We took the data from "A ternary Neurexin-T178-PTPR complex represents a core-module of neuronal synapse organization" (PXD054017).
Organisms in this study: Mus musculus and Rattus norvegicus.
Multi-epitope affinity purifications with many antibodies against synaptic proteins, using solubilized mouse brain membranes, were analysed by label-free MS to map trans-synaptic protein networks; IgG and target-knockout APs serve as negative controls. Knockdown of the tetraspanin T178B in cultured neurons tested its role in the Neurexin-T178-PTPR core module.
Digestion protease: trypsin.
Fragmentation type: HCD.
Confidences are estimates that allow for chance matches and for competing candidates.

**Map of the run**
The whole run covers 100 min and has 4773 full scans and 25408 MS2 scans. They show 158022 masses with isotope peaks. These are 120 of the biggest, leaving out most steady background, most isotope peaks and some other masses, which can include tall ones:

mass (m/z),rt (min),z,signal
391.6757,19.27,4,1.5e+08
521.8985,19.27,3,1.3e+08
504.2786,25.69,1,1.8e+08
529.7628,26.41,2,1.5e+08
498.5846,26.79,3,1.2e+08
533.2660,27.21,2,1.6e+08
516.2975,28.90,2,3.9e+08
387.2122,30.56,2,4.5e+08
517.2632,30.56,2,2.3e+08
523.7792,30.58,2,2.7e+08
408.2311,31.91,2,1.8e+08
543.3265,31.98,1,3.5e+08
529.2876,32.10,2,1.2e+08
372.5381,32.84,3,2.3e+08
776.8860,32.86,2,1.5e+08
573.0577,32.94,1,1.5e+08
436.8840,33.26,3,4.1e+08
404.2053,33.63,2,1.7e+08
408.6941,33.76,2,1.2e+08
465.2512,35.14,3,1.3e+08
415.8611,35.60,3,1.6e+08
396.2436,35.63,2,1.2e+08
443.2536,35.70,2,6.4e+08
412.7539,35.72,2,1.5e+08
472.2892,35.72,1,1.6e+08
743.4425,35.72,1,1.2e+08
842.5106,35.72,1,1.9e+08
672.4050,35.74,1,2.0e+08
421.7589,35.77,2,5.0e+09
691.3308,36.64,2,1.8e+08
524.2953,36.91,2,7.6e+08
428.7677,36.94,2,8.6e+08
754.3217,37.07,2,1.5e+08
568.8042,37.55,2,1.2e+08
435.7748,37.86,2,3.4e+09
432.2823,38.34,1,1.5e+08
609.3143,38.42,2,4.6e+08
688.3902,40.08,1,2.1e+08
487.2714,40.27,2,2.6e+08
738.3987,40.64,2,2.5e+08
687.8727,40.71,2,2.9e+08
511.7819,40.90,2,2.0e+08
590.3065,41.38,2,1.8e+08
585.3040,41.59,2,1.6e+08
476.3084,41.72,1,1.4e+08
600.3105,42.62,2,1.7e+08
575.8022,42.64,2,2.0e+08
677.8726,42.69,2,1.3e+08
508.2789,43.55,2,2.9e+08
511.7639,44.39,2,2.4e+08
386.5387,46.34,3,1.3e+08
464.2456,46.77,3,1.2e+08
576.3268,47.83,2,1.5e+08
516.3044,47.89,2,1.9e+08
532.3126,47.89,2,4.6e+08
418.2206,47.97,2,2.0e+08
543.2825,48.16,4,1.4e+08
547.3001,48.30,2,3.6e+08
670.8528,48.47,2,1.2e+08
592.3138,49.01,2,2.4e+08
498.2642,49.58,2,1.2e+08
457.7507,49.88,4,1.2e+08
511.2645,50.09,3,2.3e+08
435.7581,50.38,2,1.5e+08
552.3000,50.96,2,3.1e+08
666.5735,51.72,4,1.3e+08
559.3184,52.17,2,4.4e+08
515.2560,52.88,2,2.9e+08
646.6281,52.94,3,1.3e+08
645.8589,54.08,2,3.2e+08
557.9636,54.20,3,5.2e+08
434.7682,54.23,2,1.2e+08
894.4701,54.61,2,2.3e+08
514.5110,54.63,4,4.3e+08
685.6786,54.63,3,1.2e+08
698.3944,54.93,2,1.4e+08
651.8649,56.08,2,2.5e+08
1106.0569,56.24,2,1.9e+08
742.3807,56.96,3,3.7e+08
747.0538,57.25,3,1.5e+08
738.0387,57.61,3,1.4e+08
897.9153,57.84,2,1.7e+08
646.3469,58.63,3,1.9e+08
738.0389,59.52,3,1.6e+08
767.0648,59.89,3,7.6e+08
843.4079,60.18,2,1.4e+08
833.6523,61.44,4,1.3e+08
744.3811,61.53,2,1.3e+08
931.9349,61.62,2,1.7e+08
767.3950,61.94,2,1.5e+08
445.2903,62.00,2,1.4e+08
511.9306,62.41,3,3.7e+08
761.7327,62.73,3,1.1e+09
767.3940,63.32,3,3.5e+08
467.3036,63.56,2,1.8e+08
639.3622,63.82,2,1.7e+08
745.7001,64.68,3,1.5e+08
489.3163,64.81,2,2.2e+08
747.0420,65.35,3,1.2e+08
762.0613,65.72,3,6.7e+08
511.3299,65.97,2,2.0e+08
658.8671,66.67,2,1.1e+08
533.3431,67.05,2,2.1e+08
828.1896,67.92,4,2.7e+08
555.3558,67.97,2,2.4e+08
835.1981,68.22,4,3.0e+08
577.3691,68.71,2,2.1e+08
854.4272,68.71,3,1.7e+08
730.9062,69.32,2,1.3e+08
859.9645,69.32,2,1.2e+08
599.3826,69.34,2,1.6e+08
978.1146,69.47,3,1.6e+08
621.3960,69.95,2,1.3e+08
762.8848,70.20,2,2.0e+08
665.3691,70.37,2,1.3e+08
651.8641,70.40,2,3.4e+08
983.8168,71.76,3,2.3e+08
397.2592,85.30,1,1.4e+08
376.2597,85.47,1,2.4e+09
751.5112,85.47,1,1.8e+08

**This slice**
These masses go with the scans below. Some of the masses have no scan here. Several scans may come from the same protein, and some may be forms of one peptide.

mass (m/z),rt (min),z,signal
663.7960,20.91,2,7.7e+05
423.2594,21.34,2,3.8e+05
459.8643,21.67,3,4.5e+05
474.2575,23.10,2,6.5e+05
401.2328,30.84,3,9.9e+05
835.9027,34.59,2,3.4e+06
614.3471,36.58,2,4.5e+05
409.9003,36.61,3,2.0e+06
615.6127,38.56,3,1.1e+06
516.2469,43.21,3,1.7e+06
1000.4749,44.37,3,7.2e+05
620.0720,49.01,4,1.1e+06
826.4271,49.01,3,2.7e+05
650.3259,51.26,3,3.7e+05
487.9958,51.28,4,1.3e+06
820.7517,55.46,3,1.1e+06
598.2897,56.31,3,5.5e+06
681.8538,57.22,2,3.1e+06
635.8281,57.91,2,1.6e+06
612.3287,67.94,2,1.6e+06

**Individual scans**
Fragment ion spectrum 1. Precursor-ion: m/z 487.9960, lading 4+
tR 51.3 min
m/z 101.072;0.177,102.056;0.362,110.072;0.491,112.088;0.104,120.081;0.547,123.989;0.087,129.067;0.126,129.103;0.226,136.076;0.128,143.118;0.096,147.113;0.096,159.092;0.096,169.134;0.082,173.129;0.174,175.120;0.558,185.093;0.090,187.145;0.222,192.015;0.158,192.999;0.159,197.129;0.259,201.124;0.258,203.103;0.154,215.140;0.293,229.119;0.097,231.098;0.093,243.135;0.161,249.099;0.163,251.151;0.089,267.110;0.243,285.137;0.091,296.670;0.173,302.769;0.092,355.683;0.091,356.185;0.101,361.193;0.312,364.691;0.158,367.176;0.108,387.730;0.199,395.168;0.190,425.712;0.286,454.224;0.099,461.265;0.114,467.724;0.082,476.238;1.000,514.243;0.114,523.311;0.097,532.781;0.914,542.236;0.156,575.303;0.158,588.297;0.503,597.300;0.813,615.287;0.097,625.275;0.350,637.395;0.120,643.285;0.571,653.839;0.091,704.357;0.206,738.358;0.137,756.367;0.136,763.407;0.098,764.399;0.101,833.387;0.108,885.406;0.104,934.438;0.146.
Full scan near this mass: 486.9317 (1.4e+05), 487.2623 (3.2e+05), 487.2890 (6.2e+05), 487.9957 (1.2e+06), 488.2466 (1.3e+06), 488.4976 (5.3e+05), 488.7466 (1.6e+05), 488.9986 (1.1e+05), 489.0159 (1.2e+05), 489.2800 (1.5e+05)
Peptide: GAEHFTIELTEENFRR (prob. 0.99)
Source protein: ERC protein 2 (Erc2, Q6PH08, Mus musculus)
Annotated peaks: y7 2+ at 476.24, y8 2+ at 532.78, y9 2+ at 597.30, b6 at 643.29, y1 at 175.12, imm(F) at 120.08, y9-H2O 2+ at 588.30, imm(H) at 110.07, imm(E) at 102.06, b6-H2O at 625.28, y5 2+ at 361.19, internal TI at 215.14, y6 2+ at 425.71, internal TI-H2O at 197.13, internal EH at 267.11, internal TI-CO at 187.15, y11 2+ at 704.36, b4 at 395.17, a2 at 101.07, y4 2+ at 296.67, internal EH-H2O at 249.10, internal IE at 243.14, y4-NH3 at 575.30, b5 at 542.24, internal TE-CO at 203.10, y7-NH3 at 934.44, b7-H2O at 738.36, b7 at 756.37, b2 at 129.07, a5 at 514.24, y3-NH3 at 461.27, y6-NH3 at 833.39, b8 at 885.41, imm(R-NH3) at 112.09, a6 at 615.29, internal TE at 231.10, internal HF at 285.14, y10 2+ at 653.84, y7-NH3 2+ at 467.72

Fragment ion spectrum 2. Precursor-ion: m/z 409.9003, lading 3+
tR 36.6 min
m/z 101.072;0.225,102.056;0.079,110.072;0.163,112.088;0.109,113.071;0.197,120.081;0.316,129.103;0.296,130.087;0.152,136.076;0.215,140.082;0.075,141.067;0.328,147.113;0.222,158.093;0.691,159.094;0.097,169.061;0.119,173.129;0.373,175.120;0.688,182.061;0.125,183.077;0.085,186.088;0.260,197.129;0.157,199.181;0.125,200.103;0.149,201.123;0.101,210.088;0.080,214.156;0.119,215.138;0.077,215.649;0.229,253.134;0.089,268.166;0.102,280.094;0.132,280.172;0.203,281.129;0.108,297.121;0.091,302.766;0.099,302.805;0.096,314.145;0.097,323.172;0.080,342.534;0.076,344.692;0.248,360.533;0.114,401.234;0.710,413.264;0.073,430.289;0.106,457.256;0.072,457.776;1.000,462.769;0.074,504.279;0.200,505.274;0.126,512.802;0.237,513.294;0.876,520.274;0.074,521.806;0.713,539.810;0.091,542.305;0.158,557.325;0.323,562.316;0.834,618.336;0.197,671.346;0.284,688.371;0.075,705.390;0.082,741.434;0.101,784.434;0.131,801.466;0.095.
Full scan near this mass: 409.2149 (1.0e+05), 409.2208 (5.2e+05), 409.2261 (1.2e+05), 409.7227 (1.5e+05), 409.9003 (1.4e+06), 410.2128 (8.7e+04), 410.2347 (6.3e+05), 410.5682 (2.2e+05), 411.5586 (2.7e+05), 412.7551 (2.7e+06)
Peptide: NAQLLEEVRR (prob. 0.99)
Source protein: ERC protein 2 (Erc2, Q6PH08, Mus musculus)
Annotated peaks: y7 2+ at 457.78, y8-NH3 2+ at 513.29, y8 2+ at 521.81, y6 2+ at 401.23, a2 at 158.09, y1 at 175.12, y9 2+ at 557.33, y5-NH3 at 671.35, b2 at 186.09, y5 2+ at 344.69, y8-H2O 2+ at 512.80, y3 2+ at 215.65, imm(Q) at 101.07, y4 2+ at 280.17, y4-NH3 at 542.31, internal AQ at 200.10, y6-NH3 at 784.43, b2-NH3 at 169.06, imm(R-NH3) at 112.09, y3 at 430.29, a2 isotope at 159.09, b3 at 314.15, y6 at 801.47, b3-NH3 at 297.12, imm(E) at 102.06, y5 at 688.37, y3-NH3 at 413.26

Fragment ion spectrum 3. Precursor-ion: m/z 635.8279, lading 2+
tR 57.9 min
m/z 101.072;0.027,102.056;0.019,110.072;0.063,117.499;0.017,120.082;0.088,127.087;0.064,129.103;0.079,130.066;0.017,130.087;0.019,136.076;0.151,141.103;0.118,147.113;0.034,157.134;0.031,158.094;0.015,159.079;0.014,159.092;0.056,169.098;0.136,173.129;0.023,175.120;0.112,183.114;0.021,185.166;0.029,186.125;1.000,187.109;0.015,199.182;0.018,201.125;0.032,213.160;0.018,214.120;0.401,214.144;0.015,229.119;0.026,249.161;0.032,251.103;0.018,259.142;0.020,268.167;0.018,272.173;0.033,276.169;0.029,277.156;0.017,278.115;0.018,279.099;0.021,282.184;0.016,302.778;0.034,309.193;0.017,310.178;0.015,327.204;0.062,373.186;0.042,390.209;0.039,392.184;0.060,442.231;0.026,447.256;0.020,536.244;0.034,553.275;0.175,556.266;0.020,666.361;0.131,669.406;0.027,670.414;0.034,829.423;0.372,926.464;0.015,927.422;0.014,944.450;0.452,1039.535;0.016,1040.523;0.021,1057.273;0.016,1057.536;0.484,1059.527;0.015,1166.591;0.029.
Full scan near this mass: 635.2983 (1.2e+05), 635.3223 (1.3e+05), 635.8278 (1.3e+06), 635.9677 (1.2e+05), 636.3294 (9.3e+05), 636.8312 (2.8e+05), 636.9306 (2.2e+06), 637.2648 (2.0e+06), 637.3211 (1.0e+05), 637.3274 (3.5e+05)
Peptide: NVIDYIYNTR (prob. 0.99)
Source protein: Adhesion G protein-coupled receptor L2 (Adgrl2, O88923, Rattus norvegicus)
Annotated peaks: a2 at 186.13, y8 at 1057.54, y7 at 944.45, b2 at 214.12, y6 at 829.42, y4 at 553.28, imm(Y) at 136.08, y5 at 666.36, y1 at 175.12, b3 at 327.20, internal IDY at 392.18, y3-NH3 at 373.19, y3 at 390.21, y4-NH3 at 536.24, internal YI-CO at 249.16, internal ID-CO at 201.13, y2 at 276.17, internal VI-CO at 185.17, b4 at 442.23, internal ID at 229.12, internal DY at 279.10, y2-NH3 at 259.14, internal DY-CO at 251.10, internal YN at 278.12, internal VI at 213.16, internal YI at 277.16, b3-H2O at 309.19, y1-NH3 at 158.09, b3-NH3 at 310.18, y7-NH3 at 927.42

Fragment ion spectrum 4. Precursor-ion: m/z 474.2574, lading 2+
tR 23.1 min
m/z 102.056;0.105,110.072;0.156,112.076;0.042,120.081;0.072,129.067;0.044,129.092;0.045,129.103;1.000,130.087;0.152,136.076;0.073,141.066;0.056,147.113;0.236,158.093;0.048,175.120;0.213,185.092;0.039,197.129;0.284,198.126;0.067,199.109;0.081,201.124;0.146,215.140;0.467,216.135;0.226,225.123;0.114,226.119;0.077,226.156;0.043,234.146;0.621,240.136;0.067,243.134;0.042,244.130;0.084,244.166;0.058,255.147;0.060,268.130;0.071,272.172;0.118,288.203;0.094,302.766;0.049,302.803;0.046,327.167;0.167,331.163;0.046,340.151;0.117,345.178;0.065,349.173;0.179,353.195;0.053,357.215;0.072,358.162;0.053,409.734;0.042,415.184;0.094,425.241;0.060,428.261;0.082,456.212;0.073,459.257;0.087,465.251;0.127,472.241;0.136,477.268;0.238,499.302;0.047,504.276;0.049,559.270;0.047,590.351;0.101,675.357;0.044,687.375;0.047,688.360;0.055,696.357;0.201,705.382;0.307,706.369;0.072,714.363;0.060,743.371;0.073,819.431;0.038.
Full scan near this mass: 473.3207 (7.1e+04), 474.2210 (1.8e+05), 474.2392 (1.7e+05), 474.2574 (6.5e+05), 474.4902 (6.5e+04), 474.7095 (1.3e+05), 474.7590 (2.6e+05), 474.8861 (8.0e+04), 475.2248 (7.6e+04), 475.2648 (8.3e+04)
Peptide: ELDIKDSK (prob. 0.99)
Source protein: ERC protein 2 (Erc2, Q6PH08, Mus musculus)
Annotated peaks: y1-H2O at 129.10, y2 at 234.15, a2 at 215.14, y6 at 705.38, y4 at 477.27, y1 at 147.11, y2-H2O at 216.14, b6-H2O at 696.36, y3 at 349.17, y1-NH3 at 130.09, internal DIKD at 472.24, precursor-H2O 2+ at 465.25, b3-H2O at 340.15, b2-H2O at 225.12, a1 at 102.06, y5 at 590.35, y4-H2O at 459.26, internal KD at 244.13, internal DIK at 357.22, b6 at 714.36, y6-NH3 at 688.36, b3 at 358.16, y6 2+ at 353.20, y6-H2O at 687.38, y3-H2O at 331.16, y7 2+ at 409.73, b2 at 243.13

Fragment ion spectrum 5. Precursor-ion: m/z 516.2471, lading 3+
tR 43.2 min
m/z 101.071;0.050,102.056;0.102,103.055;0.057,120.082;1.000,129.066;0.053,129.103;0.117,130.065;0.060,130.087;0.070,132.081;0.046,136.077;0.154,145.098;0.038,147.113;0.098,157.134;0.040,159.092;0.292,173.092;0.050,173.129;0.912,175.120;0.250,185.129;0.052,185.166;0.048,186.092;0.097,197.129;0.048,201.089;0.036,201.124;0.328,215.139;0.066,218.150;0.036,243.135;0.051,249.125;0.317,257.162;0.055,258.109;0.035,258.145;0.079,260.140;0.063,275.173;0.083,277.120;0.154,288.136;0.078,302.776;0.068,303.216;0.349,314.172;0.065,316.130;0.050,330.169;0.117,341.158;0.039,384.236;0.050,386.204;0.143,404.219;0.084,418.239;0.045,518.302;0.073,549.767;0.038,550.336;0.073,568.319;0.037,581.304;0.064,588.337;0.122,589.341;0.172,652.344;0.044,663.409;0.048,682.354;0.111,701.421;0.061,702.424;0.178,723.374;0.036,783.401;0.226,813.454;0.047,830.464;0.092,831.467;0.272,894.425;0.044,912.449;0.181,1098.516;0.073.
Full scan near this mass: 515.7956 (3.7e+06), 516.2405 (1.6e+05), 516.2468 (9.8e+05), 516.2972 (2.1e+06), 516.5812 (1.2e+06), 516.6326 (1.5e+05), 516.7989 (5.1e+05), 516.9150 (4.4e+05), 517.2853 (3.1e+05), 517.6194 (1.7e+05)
Peptide: FEATWETTYDKR (prob. 0.99)
Source protein: Adhesion G protein-coupled receptor L2 (Adgrl2, O88923, Rattus norvegicus)
Annotated peaks: imm(F) at 120.08, y2 at 303.22, a2 at 249.13, imm(W) at 159.09, y1 at 175.12, y6 at 783.40, y7 at 912.45, imm(Y) at 136.08, b2 at 277.12, y5 at 682.35, imm(E) at 102.06, internal TW at 288.14, y8 at 1098.52, y4 at 581.30, internal TW-CO at 260.14, internal AT at 173.09, internal WE at 316.13, y3 at 418.24, y7-H2O at 894.43, internal AT-CO at 145.10, y8 2+ at 549.77, internal EA at 201.09

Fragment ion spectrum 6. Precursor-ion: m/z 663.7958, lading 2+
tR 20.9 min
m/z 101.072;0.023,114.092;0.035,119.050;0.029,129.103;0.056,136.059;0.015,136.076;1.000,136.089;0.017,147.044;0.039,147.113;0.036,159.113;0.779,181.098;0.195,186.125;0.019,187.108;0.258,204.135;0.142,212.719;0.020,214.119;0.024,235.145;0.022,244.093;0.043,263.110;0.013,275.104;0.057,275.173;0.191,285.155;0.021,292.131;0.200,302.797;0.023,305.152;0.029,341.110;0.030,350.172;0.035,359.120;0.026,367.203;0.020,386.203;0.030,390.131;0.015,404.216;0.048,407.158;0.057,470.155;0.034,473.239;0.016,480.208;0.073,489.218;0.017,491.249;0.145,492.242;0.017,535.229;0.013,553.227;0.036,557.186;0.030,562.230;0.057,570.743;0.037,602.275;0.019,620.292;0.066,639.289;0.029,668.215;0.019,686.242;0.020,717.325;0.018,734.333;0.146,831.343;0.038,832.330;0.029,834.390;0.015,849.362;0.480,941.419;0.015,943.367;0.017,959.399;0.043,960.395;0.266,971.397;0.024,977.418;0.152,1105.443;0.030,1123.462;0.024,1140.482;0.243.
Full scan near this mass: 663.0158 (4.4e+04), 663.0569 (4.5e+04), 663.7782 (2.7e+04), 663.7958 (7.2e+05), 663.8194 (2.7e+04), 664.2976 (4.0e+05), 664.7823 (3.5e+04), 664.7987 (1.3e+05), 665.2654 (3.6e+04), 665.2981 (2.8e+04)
Peptide: SVYQDNESEAGK (prob. 0.99)
Source protein: Adhesion G protein-coupled receptor L2 (Adgrl2, O88923, Rattus norvegicus)
Annotated peaks: imm(Y) at 136.08, a2 at 159.11, y8 at 849.36, y9-NH3 at 960.40, b2 at 187.11, y10 at 1140.48, internal YQ at 292.13, y3 at 275.17, y9 at 977.42, y7 at 734.33, y5 at 491.25, y2 at 204.14, y9-H2O 2+ at 480.21, y6 at 620.29, y10-NH3 2+ at 562.23, internal YQD at 407.16, y1-H2O at 129.10, y4 at 404.22, internal QD at 244.09, y8-H2O at 831.34, y10 2+ at 570.74, y1 at 147.11, b3 at 350.17, b10-H2O at 1105.44, y4-H2O at 386.20, internal DNE-H2O at 341.11, y8-NH3 at 832.33, internal DNE at 359.12, b10 at 1123.46, imm(Q) at 101.07, y6-H2O at 602.28, y2-H2O at 186.13, y9 2+ at 489.22, y5-H2O at 473.24

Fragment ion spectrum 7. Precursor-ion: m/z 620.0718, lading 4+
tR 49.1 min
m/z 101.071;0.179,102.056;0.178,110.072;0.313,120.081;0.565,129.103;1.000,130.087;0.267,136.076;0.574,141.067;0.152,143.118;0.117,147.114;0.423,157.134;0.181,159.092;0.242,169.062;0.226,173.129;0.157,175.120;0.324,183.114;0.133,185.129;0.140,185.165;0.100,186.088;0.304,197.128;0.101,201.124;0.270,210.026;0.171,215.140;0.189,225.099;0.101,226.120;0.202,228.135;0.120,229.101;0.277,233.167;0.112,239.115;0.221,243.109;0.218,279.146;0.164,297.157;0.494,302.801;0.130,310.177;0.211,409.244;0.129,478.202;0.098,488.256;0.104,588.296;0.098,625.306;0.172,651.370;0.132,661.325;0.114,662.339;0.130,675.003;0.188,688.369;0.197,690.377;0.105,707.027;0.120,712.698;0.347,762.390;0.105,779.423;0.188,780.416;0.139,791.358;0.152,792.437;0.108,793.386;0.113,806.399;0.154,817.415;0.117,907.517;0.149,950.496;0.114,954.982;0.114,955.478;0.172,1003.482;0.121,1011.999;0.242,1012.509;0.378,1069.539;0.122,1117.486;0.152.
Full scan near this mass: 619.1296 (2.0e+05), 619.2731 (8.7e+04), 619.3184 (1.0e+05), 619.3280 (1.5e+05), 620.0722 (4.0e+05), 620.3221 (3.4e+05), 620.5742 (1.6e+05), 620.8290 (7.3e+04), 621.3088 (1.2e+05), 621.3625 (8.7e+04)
Peptide: ANGVLNTEDREEEIKQIEVYK (prob. 0.99)
Source protein: ERC protein 2 (Erc2, Q6PH08, Mus musculus)
Annotated peaks: y1-H2O at 129.10, imm(Y) at 136.08, y1 at 147.11, y16 2+ isotope at 1012.51, y17 3+ at 712.70, b2 at 186.09, y1-NH3 at 130.09, y16 2+ at 1012.00, b2-NH3 at 169.06, b3 at 243.11, y2 at 310.18, y6 at 779.42, y16 3+ at 675.00, imm(Q) at 101.07, imm(E) at 102.06, y15 2+ isotope at 955.48, y7 at 907.52, y5 at 651.37, y3 at 409.24, y16-NH3 2+ at 1003.48, y15 2+ at 954.98, b3-H2O at 225.10

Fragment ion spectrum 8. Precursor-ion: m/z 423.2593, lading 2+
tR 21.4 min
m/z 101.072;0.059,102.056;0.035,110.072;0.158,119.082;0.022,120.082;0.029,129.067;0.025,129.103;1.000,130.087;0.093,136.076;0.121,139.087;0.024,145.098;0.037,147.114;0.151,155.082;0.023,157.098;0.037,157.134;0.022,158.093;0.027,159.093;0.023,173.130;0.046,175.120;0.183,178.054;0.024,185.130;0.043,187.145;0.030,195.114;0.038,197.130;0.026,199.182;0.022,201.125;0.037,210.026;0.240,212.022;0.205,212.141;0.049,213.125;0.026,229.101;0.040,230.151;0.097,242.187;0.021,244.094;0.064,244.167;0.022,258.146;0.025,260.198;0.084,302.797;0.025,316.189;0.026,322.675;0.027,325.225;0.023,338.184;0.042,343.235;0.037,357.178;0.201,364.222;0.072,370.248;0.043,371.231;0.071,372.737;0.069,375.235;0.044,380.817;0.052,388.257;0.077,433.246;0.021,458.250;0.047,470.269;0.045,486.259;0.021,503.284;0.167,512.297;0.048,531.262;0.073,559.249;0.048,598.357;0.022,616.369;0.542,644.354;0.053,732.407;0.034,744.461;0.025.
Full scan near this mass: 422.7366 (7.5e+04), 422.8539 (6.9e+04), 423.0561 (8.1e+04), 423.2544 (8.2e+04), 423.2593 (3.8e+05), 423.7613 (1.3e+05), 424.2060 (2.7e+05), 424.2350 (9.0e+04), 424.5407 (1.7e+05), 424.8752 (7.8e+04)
Peptide: TKIDQLK (prob. 0.99)
Source protein: ERC protein 2 (Erc2, Q6PH08, Mus musculus)
Annotated peaks: y1-H2O at 129.10, y5 at 616.37, internal IDQ at 357.18, y4 at 503.28, y1 at 147.11, b2 at 230.15, y1-NH3 at 130.09, y2 at 260.20, y3 at 388.26, y6-NH3 2+ at 364.22, y3-NH3 at 371.23, y6 2+ at 372.74, imm(Q) at 101.07, b2-H2O at 212.14, y3-H2O at 370.25, b3 at 343.24, b2-NH3 at 213.13, y6 at 744.46, b3-H2O at 325.23, y5-H2O at 598.36, y2-H2O at 242.19, y4-NH3 at 486.26

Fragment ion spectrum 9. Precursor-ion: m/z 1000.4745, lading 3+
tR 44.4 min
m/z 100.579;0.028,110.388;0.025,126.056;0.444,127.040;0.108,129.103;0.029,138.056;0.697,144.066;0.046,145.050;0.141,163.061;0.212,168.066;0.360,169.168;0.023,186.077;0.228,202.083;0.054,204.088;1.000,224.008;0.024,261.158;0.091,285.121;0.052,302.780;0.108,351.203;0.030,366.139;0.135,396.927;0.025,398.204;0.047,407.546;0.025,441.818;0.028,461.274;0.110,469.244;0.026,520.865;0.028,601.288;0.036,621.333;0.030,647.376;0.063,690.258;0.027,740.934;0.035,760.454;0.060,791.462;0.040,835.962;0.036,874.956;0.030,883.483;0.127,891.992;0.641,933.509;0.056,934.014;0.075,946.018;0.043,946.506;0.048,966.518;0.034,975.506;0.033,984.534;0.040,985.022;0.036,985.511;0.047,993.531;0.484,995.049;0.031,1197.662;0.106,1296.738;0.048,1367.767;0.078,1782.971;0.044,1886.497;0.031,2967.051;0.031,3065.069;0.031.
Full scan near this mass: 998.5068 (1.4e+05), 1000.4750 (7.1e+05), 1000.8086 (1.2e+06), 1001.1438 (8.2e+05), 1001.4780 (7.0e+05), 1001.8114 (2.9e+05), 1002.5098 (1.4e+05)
Peptide: N(HexNAc2Hex5)STIAVNSHVLSVSINK (prob. 0.90)
Source protein: Adhesion G protein-coupled receptor L2 (Adgrl2, O88923, Rattus norvegicus)
Annotated peaks: HexNAc oxonium at 204.09, HexNAc fragment oxonium at 138.06, Y0 2+ at 891.99, Y1 2+ at 993.53, HexNAc-2H2O oxonium at 168.07, HexNAc-H2O oxonium at 186.08, HexHexNAc oxonium at 366.14, y4 at 461.27, y11 at 1197.66, y2 at 261.16, y13 at 1367.77, y6 at 647.38, y7 at 760.45, b2 at 202.08, b3-H2O at 285.12, y12 at 1296.74, b4-H2O at 398.20, HexNAc fragment oxonium at 144.07, Y0 at 1782.97, y15 2+ at 791.46, y14 2+ at 740.93, y1-H2O at 129.10, b5-H2O at 469.24

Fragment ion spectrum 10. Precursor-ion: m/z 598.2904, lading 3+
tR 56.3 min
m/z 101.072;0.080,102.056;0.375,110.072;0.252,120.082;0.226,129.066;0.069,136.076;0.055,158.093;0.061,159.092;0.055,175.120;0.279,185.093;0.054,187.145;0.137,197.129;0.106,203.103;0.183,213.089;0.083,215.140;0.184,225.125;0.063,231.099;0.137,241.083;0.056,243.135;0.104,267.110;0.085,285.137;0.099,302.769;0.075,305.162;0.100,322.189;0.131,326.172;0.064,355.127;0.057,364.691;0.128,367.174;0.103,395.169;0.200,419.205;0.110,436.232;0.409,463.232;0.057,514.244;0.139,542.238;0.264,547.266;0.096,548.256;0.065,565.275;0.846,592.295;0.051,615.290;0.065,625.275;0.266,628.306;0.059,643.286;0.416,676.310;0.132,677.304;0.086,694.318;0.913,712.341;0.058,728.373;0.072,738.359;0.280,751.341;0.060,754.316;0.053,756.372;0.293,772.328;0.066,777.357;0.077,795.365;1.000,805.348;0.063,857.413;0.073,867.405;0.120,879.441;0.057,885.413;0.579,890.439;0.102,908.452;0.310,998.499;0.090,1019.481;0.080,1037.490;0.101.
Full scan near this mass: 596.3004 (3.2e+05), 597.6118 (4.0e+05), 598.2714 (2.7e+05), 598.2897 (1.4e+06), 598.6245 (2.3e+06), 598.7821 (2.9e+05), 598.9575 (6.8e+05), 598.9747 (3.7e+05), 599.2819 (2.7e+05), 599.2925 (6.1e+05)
Compared with scan 1, this peptide measures about 156.11 Da lighter. Recurring here: that scan's b2, b4, b5, b6, b7, b8 and y1.
Peptide: GAEHFTIELTEENFR (prob. 0.99)
Source protein: ERC protein 2 (Erc2, Q6PH08, Mus musculus)
Annotated peaks: y6 at 795.37, y5 at 694.32, y4 at 565.28, b8 at 885.41, b6 at 643.29, y3 at 436.23, imm(E) at 102.06, y7 at 908.45, b7 at 756.37, b7-H2O at 738.36, y1 at 175.12, b6-H2O at 625.28, b5 at 542.24, imm(H) at 110.07, imm(F) at 120.08, b4 at 395.17, internal TI at 215.14, internal TE-CO at 203.10, a5 at 514.24, internal TI-CO at 187.15, internal TE at 231.10, y5-H2O at 676.31, y2 at 322.19, b8-H2O at 867.41, y3-NH3 at 419.21, internal TI-H2O at 197.13, internal IE at 243.14, a4 at 367.17, y7-H2O at 890.44, y8 at 1037.49, y2-NH3 at 305.16, internal HF at 285.14, y4-H2O at 547.27, b9 at 998.50, internal EH at 267.11, internal TE-H2O at 213.09, a2 at 101.07, y8-H2O at 1019.48, y6-H2O at 777.36, a8 at 857.41, a7 at 728.37, b2 at 129.07, a6 at 615.29, internal IE-H2O at 225.13, y1-NH3 at 158.09

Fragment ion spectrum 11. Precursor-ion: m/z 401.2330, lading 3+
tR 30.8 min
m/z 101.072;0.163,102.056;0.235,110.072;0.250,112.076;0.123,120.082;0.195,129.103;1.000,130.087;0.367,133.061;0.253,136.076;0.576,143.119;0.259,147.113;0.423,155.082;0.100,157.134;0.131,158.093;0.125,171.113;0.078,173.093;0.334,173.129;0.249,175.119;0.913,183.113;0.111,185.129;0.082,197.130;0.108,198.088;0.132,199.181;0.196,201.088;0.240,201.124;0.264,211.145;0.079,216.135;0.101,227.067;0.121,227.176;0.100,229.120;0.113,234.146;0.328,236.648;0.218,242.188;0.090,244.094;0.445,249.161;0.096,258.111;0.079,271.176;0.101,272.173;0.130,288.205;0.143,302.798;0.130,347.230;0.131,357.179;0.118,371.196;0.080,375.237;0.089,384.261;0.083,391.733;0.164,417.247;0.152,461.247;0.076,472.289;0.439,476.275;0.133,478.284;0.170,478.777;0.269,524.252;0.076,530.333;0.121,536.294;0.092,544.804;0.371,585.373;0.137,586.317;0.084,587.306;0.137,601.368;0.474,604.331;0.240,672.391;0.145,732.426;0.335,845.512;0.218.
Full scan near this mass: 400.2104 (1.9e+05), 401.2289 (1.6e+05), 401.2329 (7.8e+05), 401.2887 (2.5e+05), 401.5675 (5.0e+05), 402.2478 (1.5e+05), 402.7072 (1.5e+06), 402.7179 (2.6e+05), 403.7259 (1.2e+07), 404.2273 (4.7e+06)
Peptide: IDQLKQELSK (prob. 0.99)
Source protein: ERC protein 2 (Erc2, Q6PH08, Mus musculus)
Annotated peaks: y1-H2O at 129.10, y1 at 147.11, y9 2+ at 544.80, y1-NH3 at 130.09, y6 at 732.43, y2 at 234.15, y8-NH3 2+ at 478.78, a2 at 201.12, y5 at 604.33, imm(E) at 102.06, y7 at 845.51, y8-H2O 2+ at 478.28, imm(Q) at 101.07, y5-NH3 at 587.31, y4 at 476.28, y3 at 347.23, b3 at 357.18, b2 at 229.12, y2-H2O at 216.14, y9-NH3 2+ at 536.29, y5-H2O at 586.32, internal QEL at 371.20

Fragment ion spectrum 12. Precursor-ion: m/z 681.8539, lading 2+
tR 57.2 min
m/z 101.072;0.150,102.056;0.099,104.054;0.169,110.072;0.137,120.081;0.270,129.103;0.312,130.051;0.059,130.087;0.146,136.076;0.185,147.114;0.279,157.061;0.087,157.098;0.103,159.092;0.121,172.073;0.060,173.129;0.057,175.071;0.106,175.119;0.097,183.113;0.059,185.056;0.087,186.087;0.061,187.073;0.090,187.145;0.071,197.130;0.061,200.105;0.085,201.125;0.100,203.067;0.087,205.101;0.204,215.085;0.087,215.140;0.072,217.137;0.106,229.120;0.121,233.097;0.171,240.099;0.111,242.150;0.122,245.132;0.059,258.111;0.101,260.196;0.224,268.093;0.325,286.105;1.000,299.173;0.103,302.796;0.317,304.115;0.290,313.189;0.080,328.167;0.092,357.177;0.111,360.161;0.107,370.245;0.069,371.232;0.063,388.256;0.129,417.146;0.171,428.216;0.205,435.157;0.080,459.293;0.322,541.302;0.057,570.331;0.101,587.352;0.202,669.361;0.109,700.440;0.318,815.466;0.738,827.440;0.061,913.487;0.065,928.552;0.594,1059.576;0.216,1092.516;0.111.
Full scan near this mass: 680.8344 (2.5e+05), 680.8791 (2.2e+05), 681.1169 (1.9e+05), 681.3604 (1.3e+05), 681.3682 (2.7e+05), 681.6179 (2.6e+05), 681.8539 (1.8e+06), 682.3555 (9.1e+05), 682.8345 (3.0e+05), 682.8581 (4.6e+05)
Peptide: DSTMLDLQAQLK (prob. 0.99)
Source protein: ERC protein 2 (Erc2, Q6PH08, Mus musculus)
Annotated peaks: b3-H2O at 286.11, y7 at 815.47, y8 at 928.55, y4 at 459.29, y6 at 700.44, y1-H2O at 129.10, b3 at 304.12, y1 at 147.11, y2 at 260.20, internal DLQA at 428.22, internal TM-CO at 205.10, y5 at 587.35, internal TM at 233.10, b4-H2O at 417.15, imm(M) at 104.05, imm(Q) at 101.07, y1-NH3 at 130.09, y3 at 388.26, internal LQ at 242.15, internal LD at 229.12, internal DLQ at 357.18, internal MLD at 360.16, a2 at 175.07, internal ML-CO at 217.14, y5-NH3 at 570.33, internal LD-CO at 201.13, b2-H2O at 185.06, b2 at 203.07, internal TM-H2O at 215.09, internal QA at 200.11, b4 at 435.16, internal LQA at 313.19, y3-H2O at 370.25, y3-NH3 at 371.23, internal ML at 245.13

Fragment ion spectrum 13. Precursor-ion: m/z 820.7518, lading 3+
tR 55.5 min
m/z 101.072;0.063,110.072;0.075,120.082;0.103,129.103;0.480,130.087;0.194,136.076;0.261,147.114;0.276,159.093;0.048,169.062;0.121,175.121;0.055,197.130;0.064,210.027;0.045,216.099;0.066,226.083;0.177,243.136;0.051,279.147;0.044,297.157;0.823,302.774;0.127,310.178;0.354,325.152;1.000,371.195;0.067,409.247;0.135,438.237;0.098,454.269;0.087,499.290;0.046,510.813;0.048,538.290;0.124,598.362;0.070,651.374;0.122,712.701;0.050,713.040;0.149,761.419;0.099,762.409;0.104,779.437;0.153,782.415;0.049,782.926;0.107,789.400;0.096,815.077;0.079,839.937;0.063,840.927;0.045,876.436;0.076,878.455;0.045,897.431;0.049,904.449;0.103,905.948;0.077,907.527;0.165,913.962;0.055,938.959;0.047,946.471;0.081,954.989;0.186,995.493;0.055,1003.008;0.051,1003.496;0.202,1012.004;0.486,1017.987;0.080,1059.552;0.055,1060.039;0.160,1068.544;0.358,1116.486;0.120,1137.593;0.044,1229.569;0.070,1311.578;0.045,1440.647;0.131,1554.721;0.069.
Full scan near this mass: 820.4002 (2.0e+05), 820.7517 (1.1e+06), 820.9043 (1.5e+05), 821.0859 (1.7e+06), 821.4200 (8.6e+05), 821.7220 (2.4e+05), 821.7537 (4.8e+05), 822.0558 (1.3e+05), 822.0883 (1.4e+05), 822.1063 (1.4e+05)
Compared with scan 7, the neutral mass is about 17.02 Da lighter. Recurring here: scan 7's y1, y2, y3, y5, y6, y7, y15 2+ and y16 2+. Moved by the same mass: scan 7's b2 to 169.06, b3 to 226.08.
Peptide: AN(-nh3)GVLNTEDREEEIKQIEVYK (prob. 0.70); alternatively something else (prob. 0.30)
Source protein: ERC protein 2 (Erc2, Q6PH08, Mus musculus), if the peptide is right
Annotated peaks: b4 at 325.15, a4 at 297.16, y16 2+ at 1012.00, y1-H2O at 129.10, y17 2+ at 1068.54, y2 at 310.18, y1 at 147.11, imm(Y) at 136.08, y16-NH3 2+ at 1003.50, y1-NH3 at 130.09, y15 2+ at 954.99, b3 at 226.08, y7 at 907.53, y17-NH3 2+ at 1060.04, y6 at 779.44, y3 at 409.25, b13 at 1440.65, y4 at 538.29, y5 at 651.37, b2 at 169.06, y6-NH3 at 762.41, y14 2+ at 904.45, y6-H2O at 761.42, b5 at 438.24, y7 2+ at 454.27, y15-NH3 2+ at 946.47, b18-NH3 2+ at 1017.99, precursor-NH3 3+ at 815.08, internal QIE at 371.20, internal NT at 216.10, imm(Q) at 101.07, y13 2+ at 839.94, y17-H2O 2+ at 1059.55, internal EI at 243.14, y16-H2O 2+ at 1003.01, y12 2+ at 782.42, y8 2+ at 510.81, internal EIKQ at 499.29, b12 at 1311.58, y19-H2O 2+ at 1137.59

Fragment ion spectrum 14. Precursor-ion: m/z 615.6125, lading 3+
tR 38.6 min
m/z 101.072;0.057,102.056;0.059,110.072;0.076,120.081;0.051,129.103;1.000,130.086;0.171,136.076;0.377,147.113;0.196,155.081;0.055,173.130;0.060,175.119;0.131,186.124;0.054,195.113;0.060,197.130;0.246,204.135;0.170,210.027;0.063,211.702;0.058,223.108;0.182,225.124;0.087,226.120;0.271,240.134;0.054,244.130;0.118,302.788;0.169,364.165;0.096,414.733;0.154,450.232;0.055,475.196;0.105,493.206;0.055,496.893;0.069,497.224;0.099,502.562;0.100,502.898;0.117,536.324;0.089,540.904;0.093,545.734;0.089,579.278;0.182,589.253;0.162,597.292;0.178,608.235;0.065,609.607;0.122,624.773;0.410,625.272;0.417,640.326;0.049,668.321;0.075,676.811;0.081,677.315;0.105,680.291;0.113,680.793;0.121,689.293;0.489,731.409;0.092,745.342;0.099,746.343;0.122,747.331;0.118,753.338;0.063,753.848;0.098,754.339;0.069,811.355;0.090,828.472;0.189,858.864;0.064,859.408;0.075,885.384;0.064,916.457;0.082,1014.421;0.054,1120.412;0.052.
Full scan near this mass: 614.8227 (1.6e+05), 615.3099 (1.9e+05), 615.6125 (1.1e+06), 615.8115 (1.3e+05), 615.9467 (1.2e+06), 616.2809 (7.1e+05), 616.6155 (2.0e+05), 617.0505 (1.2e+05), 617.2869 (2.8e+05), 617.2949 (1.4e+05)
Peptide: (pyro)-QLDKEASYYRDEC(cam)GK (prob. 0.99)
Source protein: ERC protein 2 (Erc2, Q6PH08, Mus musculus)
Annotated peaks: y1-H2O at 129.10, y11 2+ at 689.29, y10 2+ isotope at 625.27, y10 2+ at 624.77, imm(Y) at 136.08, a2 at 197.13, y1 at 147.11, b5-H2O at 579.28, b5 at 597.29, y1-NH3 at 130.09, y2 at 204.14, y9 2+ at 589.25, precursor-H2O 3+ at 609.61, y11-H2O 2+ isotope at 680.79, internal DK at 244.13, y12 3+ isotope at 502.90, y11-H2O 2+ at 680.29, y4-H2O at 475.20, b11 2+ isotope at 677.32, y12 3+ at 502.56, y3 at 364.17, y13 3+ at 540.90, y8 2+ at 545.73, b2 at 225.12, b11 2+ at 676.81, b6 at 668.32, y5 at 608.24, y12 2+ at 753.34, imm(E) at 102.06, imm(Q) at 101.07, y4 at 493.21, b4-H2O at 450.23, y2-H2O at 186.12

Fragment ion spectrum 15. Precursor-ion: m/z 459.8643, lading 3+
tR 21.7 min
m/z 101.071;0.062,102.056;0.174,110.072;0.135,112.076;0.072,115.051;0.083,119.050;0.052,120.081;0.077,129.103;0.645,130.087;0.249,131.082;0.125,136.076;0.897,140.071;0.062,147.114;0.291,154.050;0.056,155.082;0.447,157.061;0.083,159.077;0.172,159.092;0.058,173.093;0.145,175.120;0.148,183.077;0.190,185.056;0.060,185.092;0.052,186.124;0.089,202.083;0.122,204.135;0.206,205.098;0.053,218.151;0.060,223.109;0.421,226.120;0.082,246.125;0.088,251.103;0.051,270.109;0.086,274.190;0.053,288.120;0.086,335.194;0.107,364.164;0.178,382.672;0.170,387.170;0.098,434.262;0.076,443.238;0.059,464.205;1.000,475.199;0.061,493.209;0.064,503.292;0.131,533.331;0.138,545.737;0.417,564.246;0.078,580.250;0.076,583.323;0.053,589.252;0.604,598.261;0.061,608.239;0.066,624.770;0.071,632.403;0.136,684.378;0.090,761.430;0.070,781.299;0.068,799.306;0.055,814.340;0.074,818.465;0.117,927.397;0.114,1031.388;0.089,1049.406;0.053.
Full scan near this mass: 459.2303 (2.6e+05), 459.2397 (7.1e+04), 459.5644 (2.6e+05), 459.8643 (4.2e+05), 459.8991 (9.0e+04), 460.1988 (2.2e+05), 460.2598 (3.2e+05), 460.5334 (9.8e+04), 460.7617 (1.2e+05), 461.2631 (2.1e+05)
Relative to scan 14, this peptide measures about 467.24 Da lighter. The peaks in common include that scan's y1, y2, y3, y4, y5, y8 2+, y9 2+ and y10 2+.
Peptide: EASYYRDEC(cam)GK (prob. 0.99)
Source protein: ERC protein 2 (Erc2, Q6PH08, Mus musculus)
Annotated peaks: y7 2+ at 464.21, imm(Y) at 136.08, y1-H2O at 129.10, y9 2+ at 589.25, internal SY-CO at 223.11, y8 2+ at 545.74, y1 at 147.11, y1-NH3 at 130.09, y2 at 204.14, b2-H2O at 183.08, y3 at 364.16, a1 at 102.06, y6 2+ at 382.67, a2 at 173.09, y7 at 927.40, y2-H2O at 186.12, b3 at 288.12, b3-H2O at 270.11, internal YRDE at 564.25, y9-H2O 2+ at 580.25, y10 2+ at 624.77, y5 at 608.24, y4 at 493.21, y4-H2O at 475.20, internal YYRD at 598.26, internal SY at 251.10
Probably co-isolated: TGEVVVTSK (2+), giving b2 at 159.08, y3 at 335.19, y4 at 434.26, y5 at 533.33, y6 at 632.40, y8 at 818.47

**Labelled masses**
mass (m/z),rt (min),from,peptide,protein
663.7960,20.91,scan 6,SVYQDNESEAGK,Adgrl2
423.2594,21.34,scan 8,TKIDQLK,Erc2
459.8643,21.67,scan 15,EASYYRDEC(cam)GK,Erc2
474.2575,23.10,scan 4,ELDIKDSK,Erc2
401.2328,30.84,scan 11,IDQLKQELSK,Erc2
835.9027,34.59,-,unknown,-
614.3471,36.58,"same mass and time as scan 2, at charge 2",NAQLLEEVRR,Erc2
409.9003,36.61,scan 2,NAQLLEEVRR,Erc2
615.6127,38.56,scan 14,(pyro)-QLDKEASYYRDEC(cam)GK,Erc2
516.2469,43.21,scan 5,FEATWETTYDKR,Adgrl2
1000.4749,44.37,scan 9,N(HexNAc2Hex5)STIAVNSHVLSVSINK,Adgrl2
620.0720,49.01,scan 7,ANGVLNTEDREEEIKQIEVYK,Erc2
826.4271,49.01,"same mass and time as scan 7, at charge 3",ANGVLNTEDREEEIKQIEVYK,Erc2
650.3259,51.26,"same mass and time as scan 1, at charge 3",GAEHFTIELTEENFRR,Erc2
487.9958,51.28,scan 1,GAEHFTIELTEENFRR,Erc2
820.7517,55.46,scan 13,AN(-nh3)GVLNTEDREEEIKQIEVYK (uncertain),"Erc2, if the peptide is right"
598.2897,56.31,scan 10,GAEHFTIELTEENFR,Erc2
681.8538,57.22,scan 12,DSTMLDLQAQLK,Erc2
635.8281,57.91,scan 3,NVIDYIYNTR,Adgrl2
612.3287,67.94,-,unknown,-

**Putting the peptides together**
- Scans 1, 2, 4, 7, 8, 10, 11, 12, 14 and 15: 10 peptides of ERC protein 2 (Erc2, Q6PH08, Mus musculus). These scans cover residues 144-155, 167-174, 250-265, 406-426, 434-445, 707-721 and 779-788 of its 957 residues. Scan 13 may belong here too.
- Scans 3, 5, 6 and 9: 4 peptides of Adhesion G protein-coupled receptor L2 (Adgrl2, O88923, Rattus norvegicus). These scans cover residues 302-313, 330-351 and 748-764 of its 1487 residues.